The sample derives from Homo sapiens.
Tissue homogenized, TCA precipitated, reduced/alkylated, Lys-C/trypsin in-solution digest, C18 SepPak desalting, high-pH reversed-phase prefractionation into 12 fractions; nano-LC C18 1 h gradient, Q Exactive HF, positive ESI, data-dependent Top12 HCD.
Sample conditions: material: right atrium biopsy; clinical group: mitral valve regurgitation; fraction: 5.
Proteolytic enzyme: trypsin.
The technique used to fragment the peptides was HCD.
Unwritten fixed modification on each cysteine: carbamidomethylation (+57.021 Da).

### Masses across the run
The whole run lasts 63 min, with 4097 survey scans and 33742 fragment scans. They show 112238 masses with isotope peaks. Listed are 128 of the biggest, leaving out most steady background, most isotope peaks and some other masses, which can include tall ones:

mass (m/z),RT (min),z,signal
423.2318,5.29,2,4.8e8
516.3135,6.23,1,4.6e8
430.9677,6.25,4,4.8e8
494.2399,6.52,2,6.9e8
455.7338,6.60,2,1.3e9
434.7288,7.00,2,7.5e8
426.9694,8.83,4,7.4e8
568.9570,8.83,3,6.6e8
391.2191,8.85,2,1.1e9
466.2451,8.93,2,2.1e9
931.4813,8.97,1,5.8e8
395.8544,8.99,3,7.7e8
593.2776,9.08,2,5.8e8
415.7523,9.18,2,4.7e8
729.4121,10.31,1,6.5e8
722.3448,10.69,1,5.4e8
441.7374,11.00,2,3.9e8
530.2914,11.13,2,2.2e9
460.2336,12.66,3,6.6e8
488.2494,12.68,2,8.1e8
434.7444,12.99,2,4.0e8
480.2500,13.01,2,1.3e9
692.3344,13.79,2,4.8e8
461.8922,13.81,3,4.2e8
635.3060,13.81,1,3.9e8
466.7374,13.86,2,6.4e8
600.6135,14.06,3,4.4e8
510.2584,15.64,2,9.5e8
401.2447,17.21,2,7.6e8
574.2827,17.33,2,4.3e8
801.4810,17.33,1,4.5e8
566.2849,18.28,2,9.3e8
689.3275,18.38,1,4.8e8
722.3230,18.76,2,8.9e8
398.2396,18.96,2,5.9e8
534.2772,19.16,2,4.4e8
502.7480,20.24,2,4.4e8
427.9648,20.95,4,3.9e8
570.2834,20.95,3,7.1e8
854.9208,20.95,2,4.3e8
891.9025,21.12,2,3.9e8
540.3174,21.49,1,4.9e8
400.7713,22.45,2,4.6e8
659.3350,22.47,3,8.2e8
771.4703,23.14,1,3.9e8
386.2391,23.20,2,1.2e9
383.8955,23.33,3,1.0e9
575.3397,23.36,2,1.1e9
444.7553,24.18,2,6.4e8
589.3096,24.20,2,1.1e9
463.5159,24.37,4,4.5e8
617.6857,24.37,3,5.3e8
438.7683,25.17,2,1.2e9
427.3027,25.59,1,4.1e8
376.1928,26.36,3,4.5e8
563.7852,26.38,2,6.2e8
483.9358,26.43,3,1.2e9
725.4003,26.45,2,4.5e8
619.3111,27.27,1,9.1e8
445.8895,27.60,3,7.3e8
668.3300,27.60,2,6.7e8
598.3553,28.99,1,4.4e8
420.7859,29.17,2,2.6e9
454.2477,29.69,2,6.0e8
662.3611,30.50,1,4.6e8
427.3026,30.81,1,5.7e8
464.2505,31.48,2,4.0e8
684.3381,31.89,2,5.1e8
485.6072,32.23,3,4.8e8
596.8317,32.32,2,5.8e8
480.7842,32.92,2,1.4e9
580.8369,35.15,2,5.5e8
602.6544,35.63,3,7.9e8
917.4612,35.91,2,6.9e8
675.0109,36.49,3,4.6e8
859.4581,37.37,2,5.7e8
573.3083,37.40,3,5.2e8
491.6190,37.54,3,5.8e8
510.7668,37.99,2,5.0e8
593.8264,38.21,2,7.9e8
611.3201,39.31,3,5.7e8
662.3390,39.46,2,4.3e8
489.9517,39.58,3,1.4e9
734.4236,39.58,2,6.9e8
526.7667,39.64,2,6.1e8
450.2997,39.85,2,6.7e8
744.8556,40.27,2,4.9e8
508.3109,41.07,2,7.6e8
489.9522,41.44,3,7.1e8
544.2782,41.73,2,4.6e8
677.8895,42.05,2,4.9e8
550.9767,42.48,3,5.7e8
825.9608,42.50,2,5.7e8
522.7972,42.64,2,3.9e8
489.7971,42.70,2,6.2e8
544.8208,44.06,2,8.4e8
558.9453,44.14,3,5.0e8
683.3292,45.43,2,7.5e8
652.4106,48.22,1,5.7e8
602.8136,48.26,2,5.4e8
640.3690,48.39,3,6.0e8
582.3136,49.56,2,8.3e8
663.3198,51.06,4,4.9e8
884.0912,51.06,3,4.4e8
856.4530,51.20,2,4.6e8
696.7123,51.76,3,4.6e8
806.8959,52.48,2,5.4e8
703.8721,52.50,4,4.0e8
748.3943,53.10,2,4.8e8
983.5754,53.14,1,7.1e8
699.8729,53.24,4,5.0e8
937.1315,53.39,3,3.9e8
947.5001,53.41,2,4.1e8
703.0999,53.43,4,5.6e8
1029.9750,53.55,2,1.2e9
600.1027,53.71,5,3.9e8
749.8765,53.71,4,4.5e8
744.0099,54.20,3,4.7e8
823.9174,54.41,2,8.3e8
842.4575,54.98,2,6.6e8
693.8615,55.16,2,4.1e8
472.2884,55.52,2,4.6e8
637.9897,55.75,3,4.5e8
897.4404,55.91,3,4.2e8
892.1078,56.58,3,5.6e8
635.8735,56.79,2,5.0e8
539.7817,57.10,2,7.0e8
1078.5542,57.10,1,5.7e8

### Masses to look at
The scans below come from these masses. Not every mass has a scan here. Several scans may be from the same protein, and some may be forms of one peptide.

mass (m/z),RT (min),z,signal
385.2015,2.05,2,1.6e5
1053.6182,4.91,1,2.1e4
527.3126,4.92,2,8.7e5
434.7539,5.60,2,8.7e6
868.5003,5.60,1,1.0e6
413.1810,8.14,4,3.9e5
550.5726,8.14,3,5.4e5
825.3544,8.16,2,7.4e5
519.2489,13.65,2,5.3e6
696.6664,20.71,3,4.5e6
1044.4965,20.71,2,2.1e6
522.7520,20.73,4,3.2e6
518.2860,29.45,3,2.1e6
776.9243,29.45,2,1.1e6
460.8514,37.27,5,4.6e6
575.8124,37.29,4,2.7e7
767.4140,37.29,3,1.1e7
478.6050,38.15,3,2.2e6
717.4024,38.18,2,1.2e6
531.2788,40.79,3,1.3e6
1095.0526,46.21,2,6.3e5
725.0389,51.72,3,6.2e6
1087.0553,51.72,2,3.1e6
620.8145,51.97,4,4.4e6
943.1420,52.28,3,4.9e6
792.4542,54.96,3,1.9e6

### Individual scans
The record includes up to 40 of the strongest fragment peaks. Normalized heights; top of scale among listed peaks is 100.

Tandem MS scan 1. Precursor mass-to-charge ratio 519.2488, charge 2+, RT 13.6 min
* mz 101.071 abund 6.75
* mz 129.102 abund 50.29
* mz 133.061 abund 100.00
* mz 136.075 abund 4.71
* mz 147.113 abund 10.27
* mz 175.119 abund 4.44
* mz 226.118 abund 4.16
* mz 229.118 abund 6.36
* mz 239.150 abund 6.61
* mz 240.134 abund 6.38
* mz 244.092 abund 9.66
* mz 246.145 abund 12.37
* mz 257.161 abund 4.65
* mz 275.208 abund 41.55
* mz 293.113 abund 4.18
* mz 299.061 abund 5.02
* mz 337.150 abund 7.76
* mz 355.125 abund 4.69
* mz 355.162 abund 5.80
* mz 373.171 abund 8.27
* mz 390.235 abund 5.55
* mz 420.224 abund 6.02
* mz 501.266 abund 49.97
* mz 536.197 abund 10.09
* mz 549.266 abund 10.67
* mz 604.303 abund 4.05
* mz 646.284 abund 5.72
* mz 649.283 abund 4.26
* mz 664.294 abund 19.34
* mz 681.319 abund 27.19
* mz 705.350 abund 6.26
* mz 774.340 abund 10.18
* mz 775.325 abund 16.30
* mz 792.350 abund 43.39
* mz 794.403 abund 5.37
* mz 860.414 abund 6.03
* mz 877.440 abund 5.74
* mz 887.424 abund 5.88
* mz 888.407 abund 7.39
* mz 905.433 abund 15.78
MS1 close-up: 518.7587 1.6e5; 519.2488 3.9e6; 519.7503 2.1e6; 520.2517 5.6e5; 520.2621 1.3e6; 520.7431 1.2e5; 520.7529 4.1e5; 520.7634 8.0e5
Assignment: KQYEDQLN (almost certain)
Source protein: Ryanodine receptor 2 (RYR2, Q92736)
Assignments:
101.07  imm Q
133.06  y1
136.08  imm Y
229.12  y2-NH3
239.15  b2-H2O
240.13  b2-NH3
244.09  DQ internal
246.15  y2
257.16  b2
293.11  YE internal
420.22  b3
536.20  QYED internal
549.27  b4
646.28  b5-H2O
664.29  b5
774.34  b6-H2O
775.33  b6-NH3
792.35  b6
877.44  a7
887.42  b7-H2O
888.41  b7-NH3
905.43  b7

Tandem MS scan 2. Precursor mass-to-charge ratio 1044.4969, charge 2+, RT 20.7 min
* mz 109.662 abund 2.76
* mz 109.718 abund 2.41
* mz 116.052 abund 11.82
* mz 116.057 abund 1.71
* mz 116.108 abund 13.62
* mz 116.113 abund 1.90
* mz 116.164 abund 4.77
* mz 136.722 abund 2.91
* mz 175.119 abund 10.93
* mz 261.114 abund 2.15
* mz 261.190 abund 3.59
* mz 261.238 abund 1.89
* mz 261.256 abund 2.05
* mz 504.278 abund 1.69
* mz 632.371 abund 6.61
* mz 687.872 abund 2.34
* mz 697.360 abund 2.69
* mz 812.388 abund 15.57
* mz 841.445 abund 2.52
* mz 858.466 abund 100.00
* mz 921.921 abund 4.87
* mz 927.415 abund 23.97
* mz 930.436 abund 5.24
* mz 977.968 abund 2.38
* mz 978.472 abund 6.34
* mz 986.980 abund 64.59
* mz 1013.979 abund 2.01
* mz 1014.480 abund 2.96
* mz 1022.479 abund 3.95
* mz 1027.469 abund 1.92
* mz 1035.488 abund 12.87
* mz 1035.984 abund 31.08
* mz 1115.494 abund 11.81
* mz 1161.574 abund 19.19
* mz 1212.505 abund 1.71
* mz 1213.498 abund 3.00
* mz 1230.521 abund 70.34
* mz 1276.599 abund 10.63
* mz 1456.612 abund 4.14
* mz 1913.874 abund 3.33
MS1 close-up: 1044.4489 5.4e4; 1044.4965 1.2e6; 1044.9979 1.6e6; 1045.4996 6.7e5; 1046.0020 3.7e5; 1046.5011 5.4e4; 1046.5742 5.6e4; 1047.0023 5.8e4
Assignment: DLPNRTDDTSDPEKTVER (almost certain)
Source protein: Ryanodine receptor 2 (RYR2, Q92736)
Assignments:
175.12  y1
504.28  y4
632.37  y5
697.36  b6
812.39  b7
841.45  y7-NH3
858.47  y7
921.92  y16-NH3^2+
927.42  b8
930.44  y16^2+
977.97  y17-H2O^2+
978.47  y17-NH3^2+
986.98  y17^2+
1035.49  parent-H2O^2+
1035.98  parent-NH3^2+
1115.49  b10
1161.57  y10
1212.51  b11-H2O
1213.50  b11-NH3
1230.52  b11
1276.60  y11
1456.61  b13
1913.87  b17

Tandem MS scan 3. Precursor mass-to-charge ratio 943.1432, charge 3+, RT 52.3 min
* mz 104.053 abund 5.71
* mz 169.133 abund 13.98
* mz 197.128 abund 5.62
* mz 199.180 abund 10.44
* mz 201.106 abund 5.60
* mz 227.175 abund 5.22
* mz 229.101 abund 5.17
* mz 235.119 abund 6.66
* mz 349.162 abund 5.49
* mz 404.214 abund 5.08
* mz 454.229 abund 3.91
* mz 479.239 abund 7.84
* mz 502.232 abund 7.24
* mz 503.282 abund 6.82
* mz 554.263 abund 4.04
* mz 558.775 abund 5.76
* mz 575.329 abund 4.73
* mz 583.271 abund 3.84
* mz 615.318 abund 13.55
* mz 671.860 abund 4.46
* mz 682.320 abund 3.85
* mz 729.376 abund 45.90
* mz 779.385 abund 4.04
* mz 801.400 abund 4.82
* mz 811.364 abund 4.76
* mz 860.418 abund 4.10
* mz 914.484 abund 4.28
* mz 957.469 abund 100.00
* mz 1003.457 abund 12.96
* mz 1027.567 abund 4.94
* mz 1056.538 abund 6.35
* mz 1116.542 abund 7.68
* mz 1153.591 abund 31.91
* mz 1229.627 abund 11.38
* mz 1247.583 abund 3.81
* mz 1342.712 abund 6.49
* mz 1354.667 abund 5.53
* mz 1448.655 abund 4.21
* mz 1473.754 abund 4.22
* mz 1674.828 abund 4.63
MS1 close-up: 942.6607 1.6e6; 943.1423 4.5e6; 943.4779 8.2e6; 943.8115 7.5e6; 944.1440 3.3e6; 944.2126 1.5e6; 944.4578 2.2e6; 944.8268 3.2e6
Assignment: LIPHNPNAGLSDLMSNPVPMPEVQEK (almost certain)
Source protein: Ryanodine receptor 2 (RYR2, Q92736)
Assignments:
104.05  imm M
169.13  PV-CO internal
197.13  PV internal
199.18  a2
201.11  PM-CO internal
227.18  b2
229.10  PM internal
235.12  PH internal
349.16  PHN internal
404.21  y3
454.23  PEVQ internal
479.24  y8^2+
503.28  y4
554.26  PMPEV internal
575.33  b5
583.27  PEVQE internal
615.32  b12^2+
671.86  b13^2+
682.32  PMPEVQ internal
729.38  y6
860.42  y7
914.48  b9
957.47  y8
1027.57  b10
1056.54  y9
1153.59  y10
1229.63  b12
1342.71  b13
1354.67  y12
1473.75  b14
1674.83  b16

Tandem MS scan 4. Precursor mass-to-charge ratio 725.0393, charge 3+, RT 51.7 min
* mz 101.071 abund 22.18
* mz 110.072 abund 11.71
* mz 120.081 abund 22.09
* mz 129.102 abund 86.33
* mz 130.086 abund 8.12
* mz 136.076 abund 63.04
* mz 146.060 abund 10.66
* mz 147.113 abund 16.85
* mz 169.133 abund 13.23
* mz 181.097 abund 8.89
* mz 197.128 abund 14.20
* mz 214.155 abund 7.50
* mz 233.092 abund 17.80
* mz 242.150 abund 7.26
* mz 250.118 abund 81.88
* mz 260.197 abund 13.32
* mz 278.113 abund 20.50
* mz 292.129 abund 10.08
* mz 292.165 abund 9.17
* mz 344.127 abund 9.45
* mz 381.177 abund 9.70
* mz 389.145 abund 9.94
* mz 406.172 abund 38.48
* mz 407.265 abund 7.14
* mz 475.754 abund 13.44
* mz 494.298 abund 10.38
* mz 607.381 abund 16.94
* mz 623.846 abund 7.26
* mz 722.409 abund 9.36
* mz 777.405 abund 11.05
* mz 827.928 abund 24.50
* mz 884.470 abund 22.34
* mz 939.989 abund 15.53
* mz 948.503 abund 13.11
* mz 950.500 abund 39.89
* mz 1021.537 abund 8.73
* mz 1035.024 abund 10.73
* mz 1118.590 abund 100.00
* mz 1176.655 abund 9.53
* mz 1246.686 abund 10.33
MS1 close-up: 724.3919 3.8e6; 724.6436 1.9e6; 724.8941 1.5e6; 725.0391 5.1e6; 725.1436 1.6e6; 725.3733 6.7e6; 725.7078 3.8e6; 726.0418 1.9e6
Assignment: NYQLTSGYKPAPMDLSFIK (almost certain)
Source protein: Ryanodine receptor 2 (RYR2, Q92736)
Assignments:
101.07  imm Q
120.08  imm F
129.10  y1-H2O
130.09  y1-NH3
136.08  imm Y
147.11  y1
214.16  QL-CO internal
242.15  QL internal
250.12  a2
260.20  y2
278.11  b2
292.13  YQ internal
292.17  YK internal
344.13  PMD internal
389.15  b3-NH3
406.17  b3
407.27  y3
475.75  y8^2+
494.30  y4
607.38  y5
623.85  y11^2+
722.41  y6
777.41  y14^2+
827.93  y15^2+
884.47  y16^2+
939.99  y17-NH3^2+
948.50  y17^2+
950.50  y8
1021.54  y9
1118.59  y10
1246.69  y11

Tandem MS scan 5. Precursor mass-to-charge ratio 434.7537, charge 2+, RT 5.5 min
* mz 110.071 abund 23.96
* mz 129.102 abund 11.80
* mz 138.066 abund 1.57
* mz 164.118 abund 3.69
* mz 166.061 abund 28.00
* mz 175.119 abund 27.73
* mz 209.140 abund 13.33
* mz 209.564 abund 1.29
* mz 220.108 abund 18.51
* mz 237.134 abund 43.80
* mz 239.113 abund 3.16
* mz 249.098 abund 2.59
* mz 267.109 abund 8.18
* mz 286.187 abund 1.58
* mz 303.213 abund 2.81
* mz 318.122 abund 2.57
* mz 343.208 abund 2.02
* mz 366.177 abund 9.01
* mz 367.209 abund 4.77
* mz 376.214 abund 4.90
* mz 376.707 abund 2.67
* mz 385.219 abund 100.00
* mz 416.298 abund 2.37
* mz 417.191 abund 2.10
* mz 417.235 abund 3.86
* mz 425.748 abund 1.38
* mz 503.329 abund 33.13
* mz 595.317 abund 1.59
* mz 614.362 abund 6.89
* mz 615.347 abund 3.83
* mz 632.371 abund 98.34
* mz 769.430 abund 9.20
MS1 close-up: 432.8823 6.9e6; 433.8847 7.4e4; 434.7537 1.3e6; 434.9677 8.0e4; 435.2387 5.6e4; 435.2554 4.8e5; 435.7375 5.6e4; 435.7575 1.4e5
Assignment: VHESIKR (almost certain)
Source protein: Ryanodine receptor 2 (RYR2, Q92736)
Assignments:
110.07  imm H
175.12  y1
209.14  a2
237.13  b2
239.11  HE-CO internal
249.10  HE-H2O internal
267.11  HE internal
286.19  y2-NH3
303.21  y2
366.18  b3
376.21  y6-H2O^2+
376.71  y6-NH3^2+
385.22  y6^2+
416.30  y3
425.75  parent-H2O^2+
503.33  y4
614.36  y5-H2O
615.35  y5-NH3
632.37  y5
769.43  y6

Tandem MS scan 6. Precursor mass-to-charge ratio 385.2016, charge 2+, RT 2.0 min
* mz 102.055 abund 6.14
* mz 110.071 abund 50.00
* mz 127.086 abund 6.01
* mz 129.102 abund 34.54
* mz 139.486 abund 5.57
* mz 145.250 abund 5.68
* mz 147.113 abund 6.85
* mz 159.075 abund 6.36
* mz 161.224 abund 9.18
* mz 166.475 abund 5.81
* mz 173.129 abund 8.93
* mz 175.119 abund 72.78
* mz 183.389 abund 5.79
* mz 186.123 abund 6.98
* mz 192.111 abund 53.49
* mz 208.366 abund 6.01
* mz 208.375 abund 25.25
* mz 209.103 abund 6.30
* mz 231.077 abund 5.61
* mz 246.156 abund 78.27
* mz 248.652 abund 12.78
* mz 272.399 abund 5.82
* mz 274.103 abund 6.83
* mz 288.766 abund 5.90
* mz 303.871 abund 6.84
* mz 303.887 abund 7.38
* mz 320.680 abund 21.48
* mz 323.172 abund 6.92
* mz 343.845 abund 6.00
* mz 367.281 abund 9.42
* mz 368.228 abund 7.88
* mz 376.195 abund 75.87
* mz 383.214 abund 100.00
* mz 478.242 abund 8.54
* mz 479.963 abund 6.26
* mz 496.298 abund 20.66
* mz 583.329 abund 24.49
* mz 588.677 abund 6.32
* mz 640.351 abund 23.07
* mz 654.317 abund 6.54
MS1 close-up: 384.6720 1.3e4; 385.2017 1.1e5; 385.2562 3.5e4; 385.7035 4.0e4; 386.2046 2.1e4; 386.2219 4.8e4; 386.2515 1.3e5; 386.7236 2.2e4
Assignment: EGSLHAR (almost certain)
Source protein: Ryanodine receptor 2 (RYR2, Q92736) (or a close relative)
Assignments:
102.06  a1
110.07  imm H
159.08  a2
175.12  y1
209.10  HA internal
246.16  y2
248.65  y4^2+
274.10  b3
320.68  y6^2+
376.20  parent-H2O^2+
383.21  y3
496.30  y4
583.33  y5
640.35  y6

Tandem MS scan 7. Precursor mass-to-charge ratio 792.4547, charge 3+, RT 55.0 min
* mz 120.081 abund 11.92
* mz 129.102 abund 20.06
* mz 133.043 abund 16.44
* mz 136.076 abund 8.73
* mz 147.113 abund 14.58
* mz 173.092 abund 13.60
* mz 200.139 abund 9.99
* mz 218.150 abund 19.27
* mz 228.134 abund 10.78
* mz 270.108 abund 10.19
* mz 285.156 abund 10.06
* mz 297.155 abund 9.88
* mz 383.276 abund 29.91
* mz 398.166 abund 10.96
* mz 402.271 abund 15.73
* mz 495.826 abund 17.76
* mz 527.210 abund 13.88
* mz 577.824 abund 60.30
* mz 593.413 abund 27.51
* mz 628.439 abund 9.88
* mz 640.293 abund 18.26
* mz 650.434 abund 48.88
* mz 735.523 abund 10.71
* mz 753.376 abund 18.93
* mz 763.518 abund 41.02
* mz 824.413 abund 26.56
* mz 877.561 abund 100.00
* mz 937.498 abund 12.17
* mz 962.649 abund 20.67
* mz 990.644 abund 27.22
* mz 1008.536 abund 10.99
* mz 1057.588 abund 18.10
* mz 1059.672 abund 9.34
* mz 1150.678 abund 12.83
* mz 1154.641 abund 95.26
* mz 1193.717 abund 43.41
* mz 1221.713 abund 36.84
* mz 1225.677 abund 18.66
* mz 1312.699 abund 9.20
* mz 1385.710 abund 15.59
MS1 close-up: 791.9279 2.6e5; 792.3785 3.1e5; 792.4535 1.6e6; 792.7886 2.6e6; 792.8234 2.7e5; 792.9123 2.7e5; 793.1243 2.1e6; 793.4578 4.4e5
Assignment: RLLPIGLNICAPGDQELIALAK (almost certain)
Source protein: Ryanodine receptor 2 (RYR2, Q92736)
Assignments:
129.10  y1-H2O
133.04  imm C(cam)
147.11  y1
200.14  y2-H2O
218.15  y2
228.13  LN internal
270.11  PGD internal
285.16  GLN internal
383.28  b3
398.17  PGDQ internal
402.27  y4
495.83  b9^2+
527.21  PGDQE internal
577.82  y11^2+
593.41  b5
628.44  y6
640.29  PGDQEL internal
650.43  b6
735.52  a7
763.52  b7
877.56  b8
962.65  a9
990.64  b9
1057.59  y10
1150.68  b10
1154.64  y11
1193.72  a11
1221.71  b11
1225.68  y12
1385.71  y13

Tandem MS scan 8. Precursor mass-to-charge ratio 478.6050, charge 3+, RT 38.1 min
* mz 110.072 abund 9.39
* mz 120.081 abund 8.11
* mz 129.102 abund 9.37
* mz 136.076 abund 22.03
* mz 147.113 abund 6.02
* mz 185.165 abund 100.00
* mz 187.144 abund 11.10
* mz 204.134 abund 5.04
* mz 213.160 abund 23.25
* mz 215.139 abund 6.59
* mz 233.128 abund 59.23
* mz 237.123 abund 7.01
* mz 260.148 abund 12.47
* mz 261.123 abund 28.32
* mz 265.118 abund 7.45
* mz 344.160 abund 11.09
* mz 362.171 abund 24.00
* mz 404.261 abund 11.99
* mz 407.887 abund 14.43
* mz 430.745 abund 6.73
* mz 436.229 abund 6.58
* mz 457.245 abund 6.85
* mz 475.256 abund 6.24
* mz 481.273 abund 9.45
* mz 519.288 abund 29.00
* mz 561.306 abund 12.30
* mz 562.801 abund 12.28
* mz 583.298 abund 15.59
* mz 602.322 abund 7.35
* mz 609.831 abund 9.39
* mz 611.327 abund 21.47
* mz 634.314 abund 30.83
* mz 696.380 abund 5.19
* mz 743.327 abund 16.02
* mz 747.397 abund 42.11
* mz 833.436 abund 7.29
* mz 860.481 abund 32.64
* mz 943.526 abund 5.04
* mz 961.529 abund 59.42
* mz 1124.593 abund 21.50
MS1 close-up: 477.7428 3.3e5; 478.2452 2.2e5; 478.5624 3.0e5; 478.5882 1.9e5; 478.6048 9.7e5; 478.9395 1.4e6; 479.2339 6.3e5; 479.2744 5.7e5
Assignment: LVPYTLLDDRTK (almost certain)
Source protein: Ryanodine receptor 2 (RYR2, Q92736)
Assignments:
129.10  y1-H2O
136.08  imm Y
147.11  y1
185.17  a2
187.14  TL-CO internal
213.16  b2
215.14  TL internal
233.13  PY-CO internal
237.12  YT-CO internal
260.15  y4^2+
261.12  PY internal
265.12  YT internal
344.16  PYT-H2O internal
362.17  PYT internal
404.26  y3
407.89  y10^3+
430.75  y7^2+
475.26  PYTL internal
481.27  y8^2+
519.29  y4
562.80  y9^2+
602.32  y10-H2O^2+
611.33  y10^2+
634.31  y5
747.40  y6
860.48  y7
943.53  y8-H2O
961.53  y8
1124.59  y9

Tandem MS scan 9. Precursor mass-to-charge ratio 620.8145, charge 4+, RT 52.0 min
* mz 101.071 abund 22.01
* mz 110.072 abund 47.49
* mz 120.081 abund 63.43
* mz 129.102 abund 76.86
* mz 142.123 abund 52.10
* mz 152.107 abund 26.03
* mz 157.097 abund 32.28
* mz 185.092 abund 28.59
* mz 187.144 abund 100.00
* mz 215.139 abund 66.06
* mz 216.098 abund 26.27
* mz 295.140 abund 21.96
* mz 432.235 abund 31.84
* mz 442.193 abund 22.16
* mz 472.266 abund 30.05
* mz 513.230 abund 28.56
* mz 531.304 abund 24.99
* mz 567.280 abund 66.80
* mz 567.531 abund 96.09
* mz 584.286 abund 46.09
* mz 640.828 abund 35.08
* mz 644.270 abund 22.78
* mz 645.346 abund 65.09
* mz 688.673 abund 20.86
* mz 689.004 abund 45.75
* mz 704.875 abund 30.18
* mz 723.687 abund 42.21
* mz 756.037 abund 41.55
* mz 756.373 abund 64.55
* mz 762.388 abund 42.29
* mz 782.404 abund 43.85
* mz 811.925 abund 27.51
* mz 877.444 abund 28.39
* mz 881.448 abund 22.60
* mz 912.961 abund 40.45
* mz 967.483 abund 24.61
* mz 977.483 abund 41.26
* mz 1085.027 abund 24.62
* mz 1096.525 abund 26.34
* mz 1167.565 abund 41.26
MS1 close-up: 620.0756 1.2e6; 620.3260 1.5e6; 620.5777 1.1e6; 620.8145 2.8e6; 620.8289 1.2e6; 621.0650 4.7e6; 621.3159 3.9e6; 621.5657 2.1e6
Assignment: LTPSQEAMVDKLAENAHNVWAR (almost certain)
Source protein: Ryanodine receptor 2 (RYR2, Q92736)
Assignments:
101.07  imm Q
110.07  imm H
157.10  PS-CO internal
185.09  PS internal
187.14  a2
215.14  b2
216.10  SQ internal
432.24  y3
442.19  PSQE internal
513.23  PSQEA internal
531.30  y4
567.28  y20^4+
567.53  y20^4+ isotope
584.29  y10^2+
640.83  y11^2+
644.27  PSQEAM internal
645.35  y5
704.88  y12^2+
723.69  y19^3+
756.04  y20^3+
756.37  y20^3+ isotope
762.39  y13^2+
782.40  y6
811.93  y14^2+
877.44  y15^2+
912.96  y16^2+
967.48  y8
977.48  y17^2+
1085.03  y19^2+
1096.53  y9
1167.57  y10

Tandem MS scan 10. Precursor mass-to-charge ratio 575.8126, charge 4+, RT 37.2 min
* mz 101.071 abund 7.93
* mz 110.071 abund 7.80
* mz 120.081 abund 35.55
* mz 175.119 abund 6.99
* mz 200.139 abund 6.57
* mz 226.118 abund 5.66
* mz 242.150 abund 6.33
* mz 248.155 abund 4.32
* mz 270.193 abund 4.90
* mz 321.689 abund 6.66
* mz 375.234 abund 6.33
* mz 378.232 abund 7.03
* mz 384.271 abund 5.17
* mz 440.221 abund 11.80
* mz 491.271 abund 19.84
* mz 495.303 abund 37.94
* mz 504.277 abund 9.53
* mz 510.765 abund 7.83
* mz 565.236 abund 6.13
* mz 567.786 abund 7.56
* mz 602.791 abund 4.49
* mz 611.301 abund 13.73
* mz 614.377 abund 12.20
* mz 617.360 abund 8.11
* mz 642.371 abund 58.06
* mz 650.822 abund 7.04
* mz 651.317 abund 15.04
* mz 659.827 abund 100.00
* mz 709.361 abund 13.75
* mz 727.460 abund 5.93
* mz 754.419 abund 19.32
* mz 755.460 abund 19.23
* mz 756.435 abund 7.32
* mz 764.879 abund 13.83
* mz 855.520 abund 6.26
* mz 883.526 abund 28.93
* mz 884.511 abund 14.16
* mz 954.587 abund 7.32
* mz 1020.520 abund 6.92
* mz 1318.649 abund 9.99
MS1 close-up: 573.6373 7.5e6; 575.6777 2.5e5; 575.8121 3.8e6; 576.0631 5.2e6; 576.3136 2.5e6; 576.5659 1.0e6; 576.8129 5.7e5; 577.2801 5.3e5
Assignment: RLPQFLQVPSNHEHIEVTR (almost certain)
Source protein: Ryanodine receptor 2 (RYR2, Q92736)
Assignments:
101.07  imm Q
110.07  imm H
120.08  imm F
175.12  y1
226.12  PQ internal
242.15  LQ internal
248.16  b4^2+
270.19  b2
321.69  b5^2+
375.23  y3
378.23  b6^2+
440.22  y11^3+
495.30  b4
504.28  y4
510.77  y8^2+
565.24  PSNHE internal
567.79  y9^2+
602.79  y10-NH3^2+
611.30  y10^2+
614.38  a5
617.36  y5
642.37  b5
650.82  y11-H2O^2+
651.32  y11-NH3^2+
659.83  y11^2+
709.36  y12^2+
727.46  a6
754.42  y6
755.46  b6
764.88  y13-NH3^2+
1020.52  y8
1318.65  y11

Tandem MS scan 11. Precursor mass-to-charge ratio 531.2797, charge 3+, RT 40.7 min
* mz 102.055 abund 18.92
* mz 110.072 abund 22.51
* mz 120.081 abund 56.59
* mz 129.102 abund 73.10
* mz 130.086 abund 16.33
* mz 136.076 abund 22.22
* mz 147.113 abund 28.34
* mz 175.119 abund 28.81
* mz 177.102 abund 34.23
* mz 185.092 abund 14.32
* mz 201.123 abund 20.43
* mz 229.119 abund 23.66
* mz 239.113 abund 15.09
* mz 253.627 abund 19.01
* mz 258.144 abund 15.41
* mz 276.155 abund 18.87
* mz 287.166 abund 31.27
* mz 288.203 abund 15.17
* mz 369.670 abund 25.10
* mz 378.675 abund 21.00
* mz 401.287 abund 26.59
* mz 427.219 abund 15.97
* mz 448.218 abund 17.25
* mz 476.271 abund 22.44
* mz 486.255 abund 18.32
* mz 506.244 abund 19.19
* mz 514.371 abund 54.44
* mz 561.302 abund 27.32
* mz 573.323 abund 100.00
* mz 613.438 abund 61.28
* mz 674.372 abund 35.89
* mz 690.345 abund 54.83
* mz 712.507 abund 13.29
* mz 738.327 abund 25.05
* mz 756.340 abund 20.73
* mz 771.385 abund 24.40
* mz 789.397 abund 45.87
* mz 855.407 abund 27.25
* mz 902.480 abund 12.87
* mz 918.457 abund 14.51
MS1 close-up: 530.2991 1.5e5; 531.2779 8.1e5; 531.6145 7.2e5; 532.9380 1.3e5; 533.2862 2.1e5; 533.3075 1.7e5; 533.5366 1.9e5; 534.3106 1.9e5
Assignment: GFKDLELDTPSIEK (almost certain)
Source protein: Ryanodine receptor 2 (RYR2, Q92736)
Assignments:
102.06  imm E
120.08  imm F
129.10  y1-H2O
130.09  y1-NH3
147.11  y1
177.10  a2
185.09  PS internal
201.12  SI internal
229.12  DL internal
258.14  y2-H2O
276.16  y2
287.17  y5^2+
427.22  LDTP internal
448.22  b4
476.27  y4
486.26  KDLE internal
561.30  b5
573.32  y5
674.37  y6
690.35  b6
771.39  y7-H2O
789.40  y7
902.48  y8
918.46  b8

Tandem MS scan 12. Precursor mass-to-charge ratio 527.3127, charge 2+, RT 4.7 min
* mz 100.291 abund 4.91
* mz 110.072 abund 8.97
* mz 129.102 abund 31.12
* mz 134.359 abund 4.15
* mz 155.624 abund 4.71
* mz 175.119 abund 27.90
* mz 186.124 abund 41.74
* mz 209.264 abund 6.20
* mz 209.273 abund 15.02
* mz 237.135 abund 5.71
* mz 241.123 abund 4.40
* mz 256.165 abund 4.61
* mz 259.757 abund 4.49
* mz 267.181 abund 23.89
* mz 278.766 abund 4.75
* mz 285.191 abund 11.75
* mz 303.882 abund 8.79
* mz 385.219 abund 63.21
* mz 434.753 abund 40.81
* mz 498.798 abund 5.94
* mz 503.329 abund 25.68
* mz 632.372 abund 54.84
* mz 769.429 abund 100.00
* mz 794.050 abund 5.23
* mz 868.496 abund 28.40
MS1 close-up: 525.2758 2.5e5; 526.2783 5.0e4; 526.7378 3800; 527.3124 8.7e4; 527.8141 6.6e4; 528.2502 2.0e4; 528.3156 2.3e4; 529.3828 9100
Relative to scan 5, the neutral mass is about 185.12 Da heavier. The peaks in common include scan 5's y1, y4, y5, y6 and y6^2+.
Assignment: GKVHESIKR (almost certain)
Source protein: Ryanodine receptor 2 (RYR2, Q92736)
Assignments:
110.07  imm H
175.12  y1
186.12  b2
237.14  VH internal
267.18  b3-H2O
285.19  b3
385.22  y6^2+
434.75  y7^2+
498.80  y8^2+
503.33  y4
632.37  y5
769.43  y6
868.50  y7

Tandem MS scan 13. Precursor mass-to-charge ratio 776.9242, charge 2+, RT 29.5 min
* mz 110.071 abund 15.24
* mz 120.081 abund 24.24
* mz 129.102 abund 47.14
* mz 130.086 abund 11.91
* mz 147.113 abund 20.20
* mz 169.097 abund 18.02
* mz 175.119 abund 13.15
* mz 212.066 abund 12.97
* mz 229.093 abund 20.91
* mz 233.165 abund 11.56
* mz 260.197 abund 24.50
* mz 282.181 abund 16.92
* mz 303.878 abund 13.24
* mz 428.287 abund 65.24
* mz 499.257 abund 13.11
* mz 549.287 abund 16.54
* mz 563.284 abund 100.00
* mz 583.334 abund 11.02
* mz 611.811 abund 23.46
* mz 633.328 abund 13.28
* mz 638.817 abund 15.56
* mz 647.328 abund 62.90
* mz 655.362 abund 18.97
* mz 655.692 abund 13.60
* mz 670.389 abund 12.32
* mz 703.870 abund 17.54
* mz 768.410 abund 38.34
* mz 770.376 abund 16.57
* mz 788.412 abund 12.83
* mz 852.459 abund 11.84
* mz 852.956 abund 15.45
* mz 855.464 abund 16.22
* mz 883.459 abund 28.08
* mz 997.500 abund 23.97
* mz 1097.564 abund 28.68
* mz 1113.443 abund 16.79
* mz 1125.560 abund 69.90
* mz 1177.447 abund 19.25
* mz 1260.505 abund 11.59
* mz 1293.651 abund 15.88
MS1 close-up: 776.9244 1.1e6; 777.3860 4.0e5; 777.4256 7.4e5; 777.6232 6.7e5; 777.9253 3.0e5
Assignment: MPTRFHINQPALK (almost certain)
Source protein: Outer mitochondrial transmembrane helix translocase (ATAD1, Q8NBU5)
Assignments:
110.07  imm H
120.08  imm F
129.10  y1-H2O
130.09  y1-NH3
147.11  y1
169.10  PA internal
260.20  y2
282.18  PAL internal
428.29  y4
499.26  b8^2+
563.28  b9^2+
611.81  b10^2+
638.82  b11-NH3^2+
647.33  b11^2+
670.39  y6
703.87  b12^2+
768.41  parent-NH3^2+
770.38  b6
855.46  a7
883.46  b7
997.50  b8
1097.56  a9
1125.56  b9
1293.65  b11

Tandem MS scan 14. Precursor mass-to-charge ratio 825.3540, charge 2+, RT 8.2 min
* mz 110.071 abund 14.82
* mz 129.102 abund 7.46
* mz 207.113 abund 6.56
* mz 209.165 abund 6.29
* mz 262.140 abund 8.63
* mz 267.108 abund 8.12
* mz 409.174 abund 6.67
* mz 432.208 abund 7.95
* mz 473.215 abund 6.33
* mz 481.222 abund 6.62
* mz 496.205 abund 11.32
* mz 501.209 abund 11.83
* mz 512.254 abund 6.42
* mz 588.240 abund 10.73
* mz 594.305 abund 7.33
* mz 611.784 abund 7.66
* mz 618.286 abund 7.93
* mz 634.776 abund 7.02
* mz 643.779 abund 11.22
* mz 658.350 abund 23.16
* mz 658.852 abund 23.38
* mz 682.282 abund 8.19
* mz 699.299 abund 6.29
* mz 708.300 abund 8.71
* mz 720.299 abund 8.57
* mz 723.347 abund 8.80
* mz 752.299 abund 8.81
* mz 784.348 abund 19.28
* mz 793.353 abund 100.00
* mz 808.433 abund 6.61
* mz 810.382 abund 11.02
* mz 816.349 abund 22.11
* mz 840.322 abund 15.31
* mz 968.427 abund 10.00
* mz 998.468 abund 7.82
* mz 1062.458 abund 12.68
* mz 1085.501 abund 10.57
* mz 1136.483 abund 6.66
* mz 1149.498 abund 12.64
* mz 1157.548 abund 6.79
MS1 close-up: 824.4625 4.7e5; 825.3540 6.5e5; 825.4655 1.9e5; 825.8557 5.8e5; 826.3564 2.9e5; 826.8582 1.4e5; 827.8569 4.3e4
Assignment: YAEHSHDKWSM(ox)DK (almost certain)
Source protein: Ryanodine receptor 2 (RYR2, Q92736)
Assignments:
110.07  imm H
129.10  y1-H2O
207.11  a2
262.14  y2
267.11  EH internal
409.17  y3
432.21  y4-CH4SO
473.22  a4
496.21  y4
501.21  b4
588.24  b5
611.78  y10-CH4SO^2+
618.29  y5-CH4SO
634.78  y10-H2O^2+
643.78  y10^2+
682.28  y5
699.30  y11-H2O^2+
708.30  y11^2+
752.30  b12^2+
793.35  y6-NH3
810.38  y6
816.35  parent-H2O^2+
840.32  b7
968.43  b8
998.47  y8-CH4SO
1062.46  y8
1085.50  y9-CH4SO
1136.48  b9-H2O
1149.50  y9

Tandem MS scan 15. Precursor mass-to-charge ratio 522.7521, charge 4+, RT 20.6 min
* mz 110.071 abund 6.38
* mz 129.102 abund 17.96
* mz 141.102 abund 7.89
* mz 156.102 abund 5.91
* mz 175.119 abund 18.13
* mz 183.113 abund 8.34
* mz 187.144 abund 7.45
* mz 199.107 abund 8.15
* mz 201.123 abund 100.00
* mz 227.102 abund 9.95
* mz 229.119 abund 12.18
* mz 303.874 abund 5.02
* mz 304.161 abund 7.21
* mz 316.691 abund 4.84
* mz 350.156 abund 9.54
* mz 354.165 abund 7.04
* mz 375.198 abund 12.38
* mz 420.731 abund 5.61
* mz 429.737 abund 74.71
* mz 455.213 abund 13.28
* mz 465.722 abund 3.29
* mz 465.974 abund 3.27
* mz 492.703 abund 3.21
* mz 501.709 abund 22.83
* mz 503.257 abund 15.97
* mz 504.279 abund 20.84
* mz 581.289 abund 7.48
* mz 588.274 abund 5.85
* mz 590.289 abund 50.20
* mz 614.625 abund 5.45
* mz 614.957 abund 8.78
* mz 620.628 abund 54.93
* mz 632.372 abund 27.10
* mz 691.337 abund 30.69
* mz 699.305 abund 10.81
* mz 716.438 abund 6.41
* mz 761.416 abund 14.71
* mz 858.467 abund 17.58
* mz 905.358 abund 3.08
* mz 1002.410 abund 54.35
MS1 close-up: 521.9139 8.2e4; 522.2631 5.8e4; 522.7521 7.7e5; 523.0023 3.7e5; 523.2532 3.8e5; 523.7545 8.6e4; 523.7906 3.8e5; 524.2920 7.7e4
Same neutral mass as scan 2, in a different charge state and at about the same time. Shared peaks include scan 2's y1, y4, y5 and y7.
Assignment: DLPNRTDDTSDPEKTVER (almost certain)
Source protein: Ryanodine receptor 2 (RYR2, Q92736)
Assignments:
175.12  y1
199.11  PE-CO internal
201.12  a2
227.10  PE internal
229.12  b2
304.16  y2
316.69  y5^2+
420.73  y7-H2O^2+
429.74  y7^2+
455.21  b8-H2O^2+
465.72  y16^4+
465.97  y16^4+ isotope
504.28  y4
581.29  y10^2+
588.27  y15^3+
620.63  y16^3+
632.37  y5
699.31  PNRTDD internal
761.42  y6
858.47  y7

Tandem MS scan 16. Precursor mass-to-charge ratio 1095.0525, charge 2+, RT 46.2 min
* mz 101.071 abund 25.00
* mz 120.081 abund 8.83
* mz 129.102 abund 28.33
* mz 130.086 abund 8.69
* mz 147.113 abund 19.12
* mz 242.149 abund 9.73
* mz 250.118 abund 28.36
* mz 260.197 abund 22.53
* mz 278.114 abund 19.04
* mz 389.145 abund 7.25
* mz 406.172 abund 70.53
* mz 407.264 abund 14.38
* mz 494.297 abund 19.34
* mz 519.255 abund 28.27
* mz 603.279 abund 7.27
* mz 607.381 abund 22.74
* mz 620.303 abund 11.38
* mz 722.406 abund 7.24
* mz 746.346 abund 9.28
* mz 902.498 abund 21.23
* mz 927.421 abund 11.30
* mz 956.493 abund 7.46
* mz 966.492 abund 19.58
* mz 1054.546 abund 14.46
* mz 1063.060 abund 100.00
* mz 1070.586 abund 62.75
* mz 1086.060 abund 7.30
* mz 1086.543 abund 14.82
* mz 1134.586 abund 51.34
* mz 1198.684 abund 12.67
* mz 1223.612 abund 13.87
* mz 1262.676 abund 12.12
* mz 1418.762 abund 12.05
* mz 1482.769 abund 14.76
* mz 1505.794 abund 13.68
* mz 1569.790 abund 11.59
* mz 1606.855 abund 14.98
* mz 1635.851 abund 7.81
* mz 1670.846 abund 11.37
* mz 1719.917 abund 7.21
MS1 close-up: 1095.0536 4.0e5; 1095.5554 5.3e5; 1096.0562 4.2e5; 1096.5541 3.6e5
Against scan 4, this peptide measures about 15.99 Da heavier. Shared peaks include scan 4's b2, b3, y1, y2, y3, y4, y5 and y6. Shifted by that mass, divided by the ion's charge: that scan's y8 to 966.49, y10 to 1134.59, y11 to 1262.68, y17^2+ to 956.49.
Assignment: NYQLTSGYKPAPM(ox)DLSFIK (almost certain)
Source protein: Ryanodine receptor 2 (RYR2, Q92736)
Assignments:
101.07  imm Q
120.08  imm F
129.10  y1-H2O
130.09  y1-NH3
147.11  y1
242.15  QL internal
250.12  a2
260.20  y2
278.11  b2
389.15  b3-NH3
406.17  b3
407.26  y3
494.30  y4
519.26  b4
603.28  b5-NH3
607.38  y5
620.30  b5
722.41  y6
746.35  b7-H2O
902.50  y8-CH4SO
927.42  b8
956.49  y17^2+
966.49  y8
1070.59  y10-CH4SO
1086.54  parent-NH3^2+
1134.59  y10
1198.68  y11-CH4SO
1223.61  b11
1262.68  y11
1418.76  y13-CH4SO
1482.77  y13
1505.79  y14-CH4SO
1569.79  y14
1606.86  y15-CH4SO
1670.85  y15

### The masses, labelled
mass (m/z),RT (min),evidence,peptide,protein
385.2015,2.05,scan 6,EGSLHAR,RYR2 (or a close relative)
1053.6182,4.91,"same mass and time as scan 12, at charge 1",GKVHESIKR,RYR2
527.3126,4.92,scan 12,GKVHESIKR,RYR2
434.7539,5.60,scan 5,VHESIKR,RYR2
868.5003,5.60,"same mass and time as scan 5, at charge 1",VHESIKR,RYR2
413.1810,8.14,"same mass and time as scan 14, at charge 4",YAEHSHDKWSM(ox)DK,RYR2
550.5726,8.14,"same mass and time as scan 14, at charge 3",YAEHSHDKWSM(ox)DK,RYR2
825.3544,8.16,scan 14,YAEHSHDKWSM(ox)DK,RYR2
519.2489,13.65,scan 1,KQYEDQLN,RYR2
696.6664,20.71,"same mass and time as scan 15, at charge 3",DLPNRTDDTSDPEKTVER,RYR2
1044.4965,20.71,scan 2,DLPNRTDDTSDPEKTVER,RYR2
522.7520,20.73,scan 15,DLPNRTDDTSDPEKTVER,RYR2
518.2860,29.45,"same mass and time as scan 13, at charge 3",MPTRFHINQPALK,ATAD1
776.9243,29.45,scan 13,MPTRFHINQPALK,ATAD1
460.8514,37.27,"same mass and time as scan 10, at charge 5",RLPQFLQVPSNHEHIEVTR,RYR2
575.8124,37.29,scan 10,RLPQFLQVPSNHEHIEVTR,RYR2
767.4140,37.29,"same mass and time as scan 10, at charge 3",RLPQFLQVPSNHEHIEVTR,RYR2
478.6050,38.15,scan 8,LVPYTLLDDRTK,RYR2
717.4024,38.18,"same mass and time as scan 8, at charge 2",LVPYTLLDDRTK,RYR2
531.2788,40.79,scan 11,GFKDLELDTPSIEK,RYR2
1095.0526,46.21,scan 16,NYQLTSGYKPAPM(ox)DLSFIK,RYR2
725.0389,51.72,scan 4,NYQLTSGYKPAPMDLSFIK,RYR2
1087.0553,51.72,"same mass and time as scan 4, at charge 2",NYQLTSGYKPAPMDLSFIK,RYR2
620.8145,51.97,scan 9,LTPSQEAMVDKLAENAHNVWAR,RYR2
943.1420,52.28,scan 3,LIPHNPNAGLSDLMSNPVPMPEVQEK,RYR2
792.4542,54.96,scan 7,RLLPIGLNICAPGDQELIALAK,RYR2

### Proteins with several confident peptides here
- Scans 1, 2, 3, 4, 5, 6, 7, 8, 9, 10, 11, 12, 14, 15 and 16: 13 peptides of Ryanodine receptor 2 (RYR2, Q92736). These scans cover residues 969-1009, 1032-1043, 1254-1272, 1474-1482, 1801-1807, 2724-2736, 2906-2919, 3472-3493, 3533-3550, 4393-4418 and 4960-4967 of its 4967 residues. 1 of the peptides could also come from a close relative.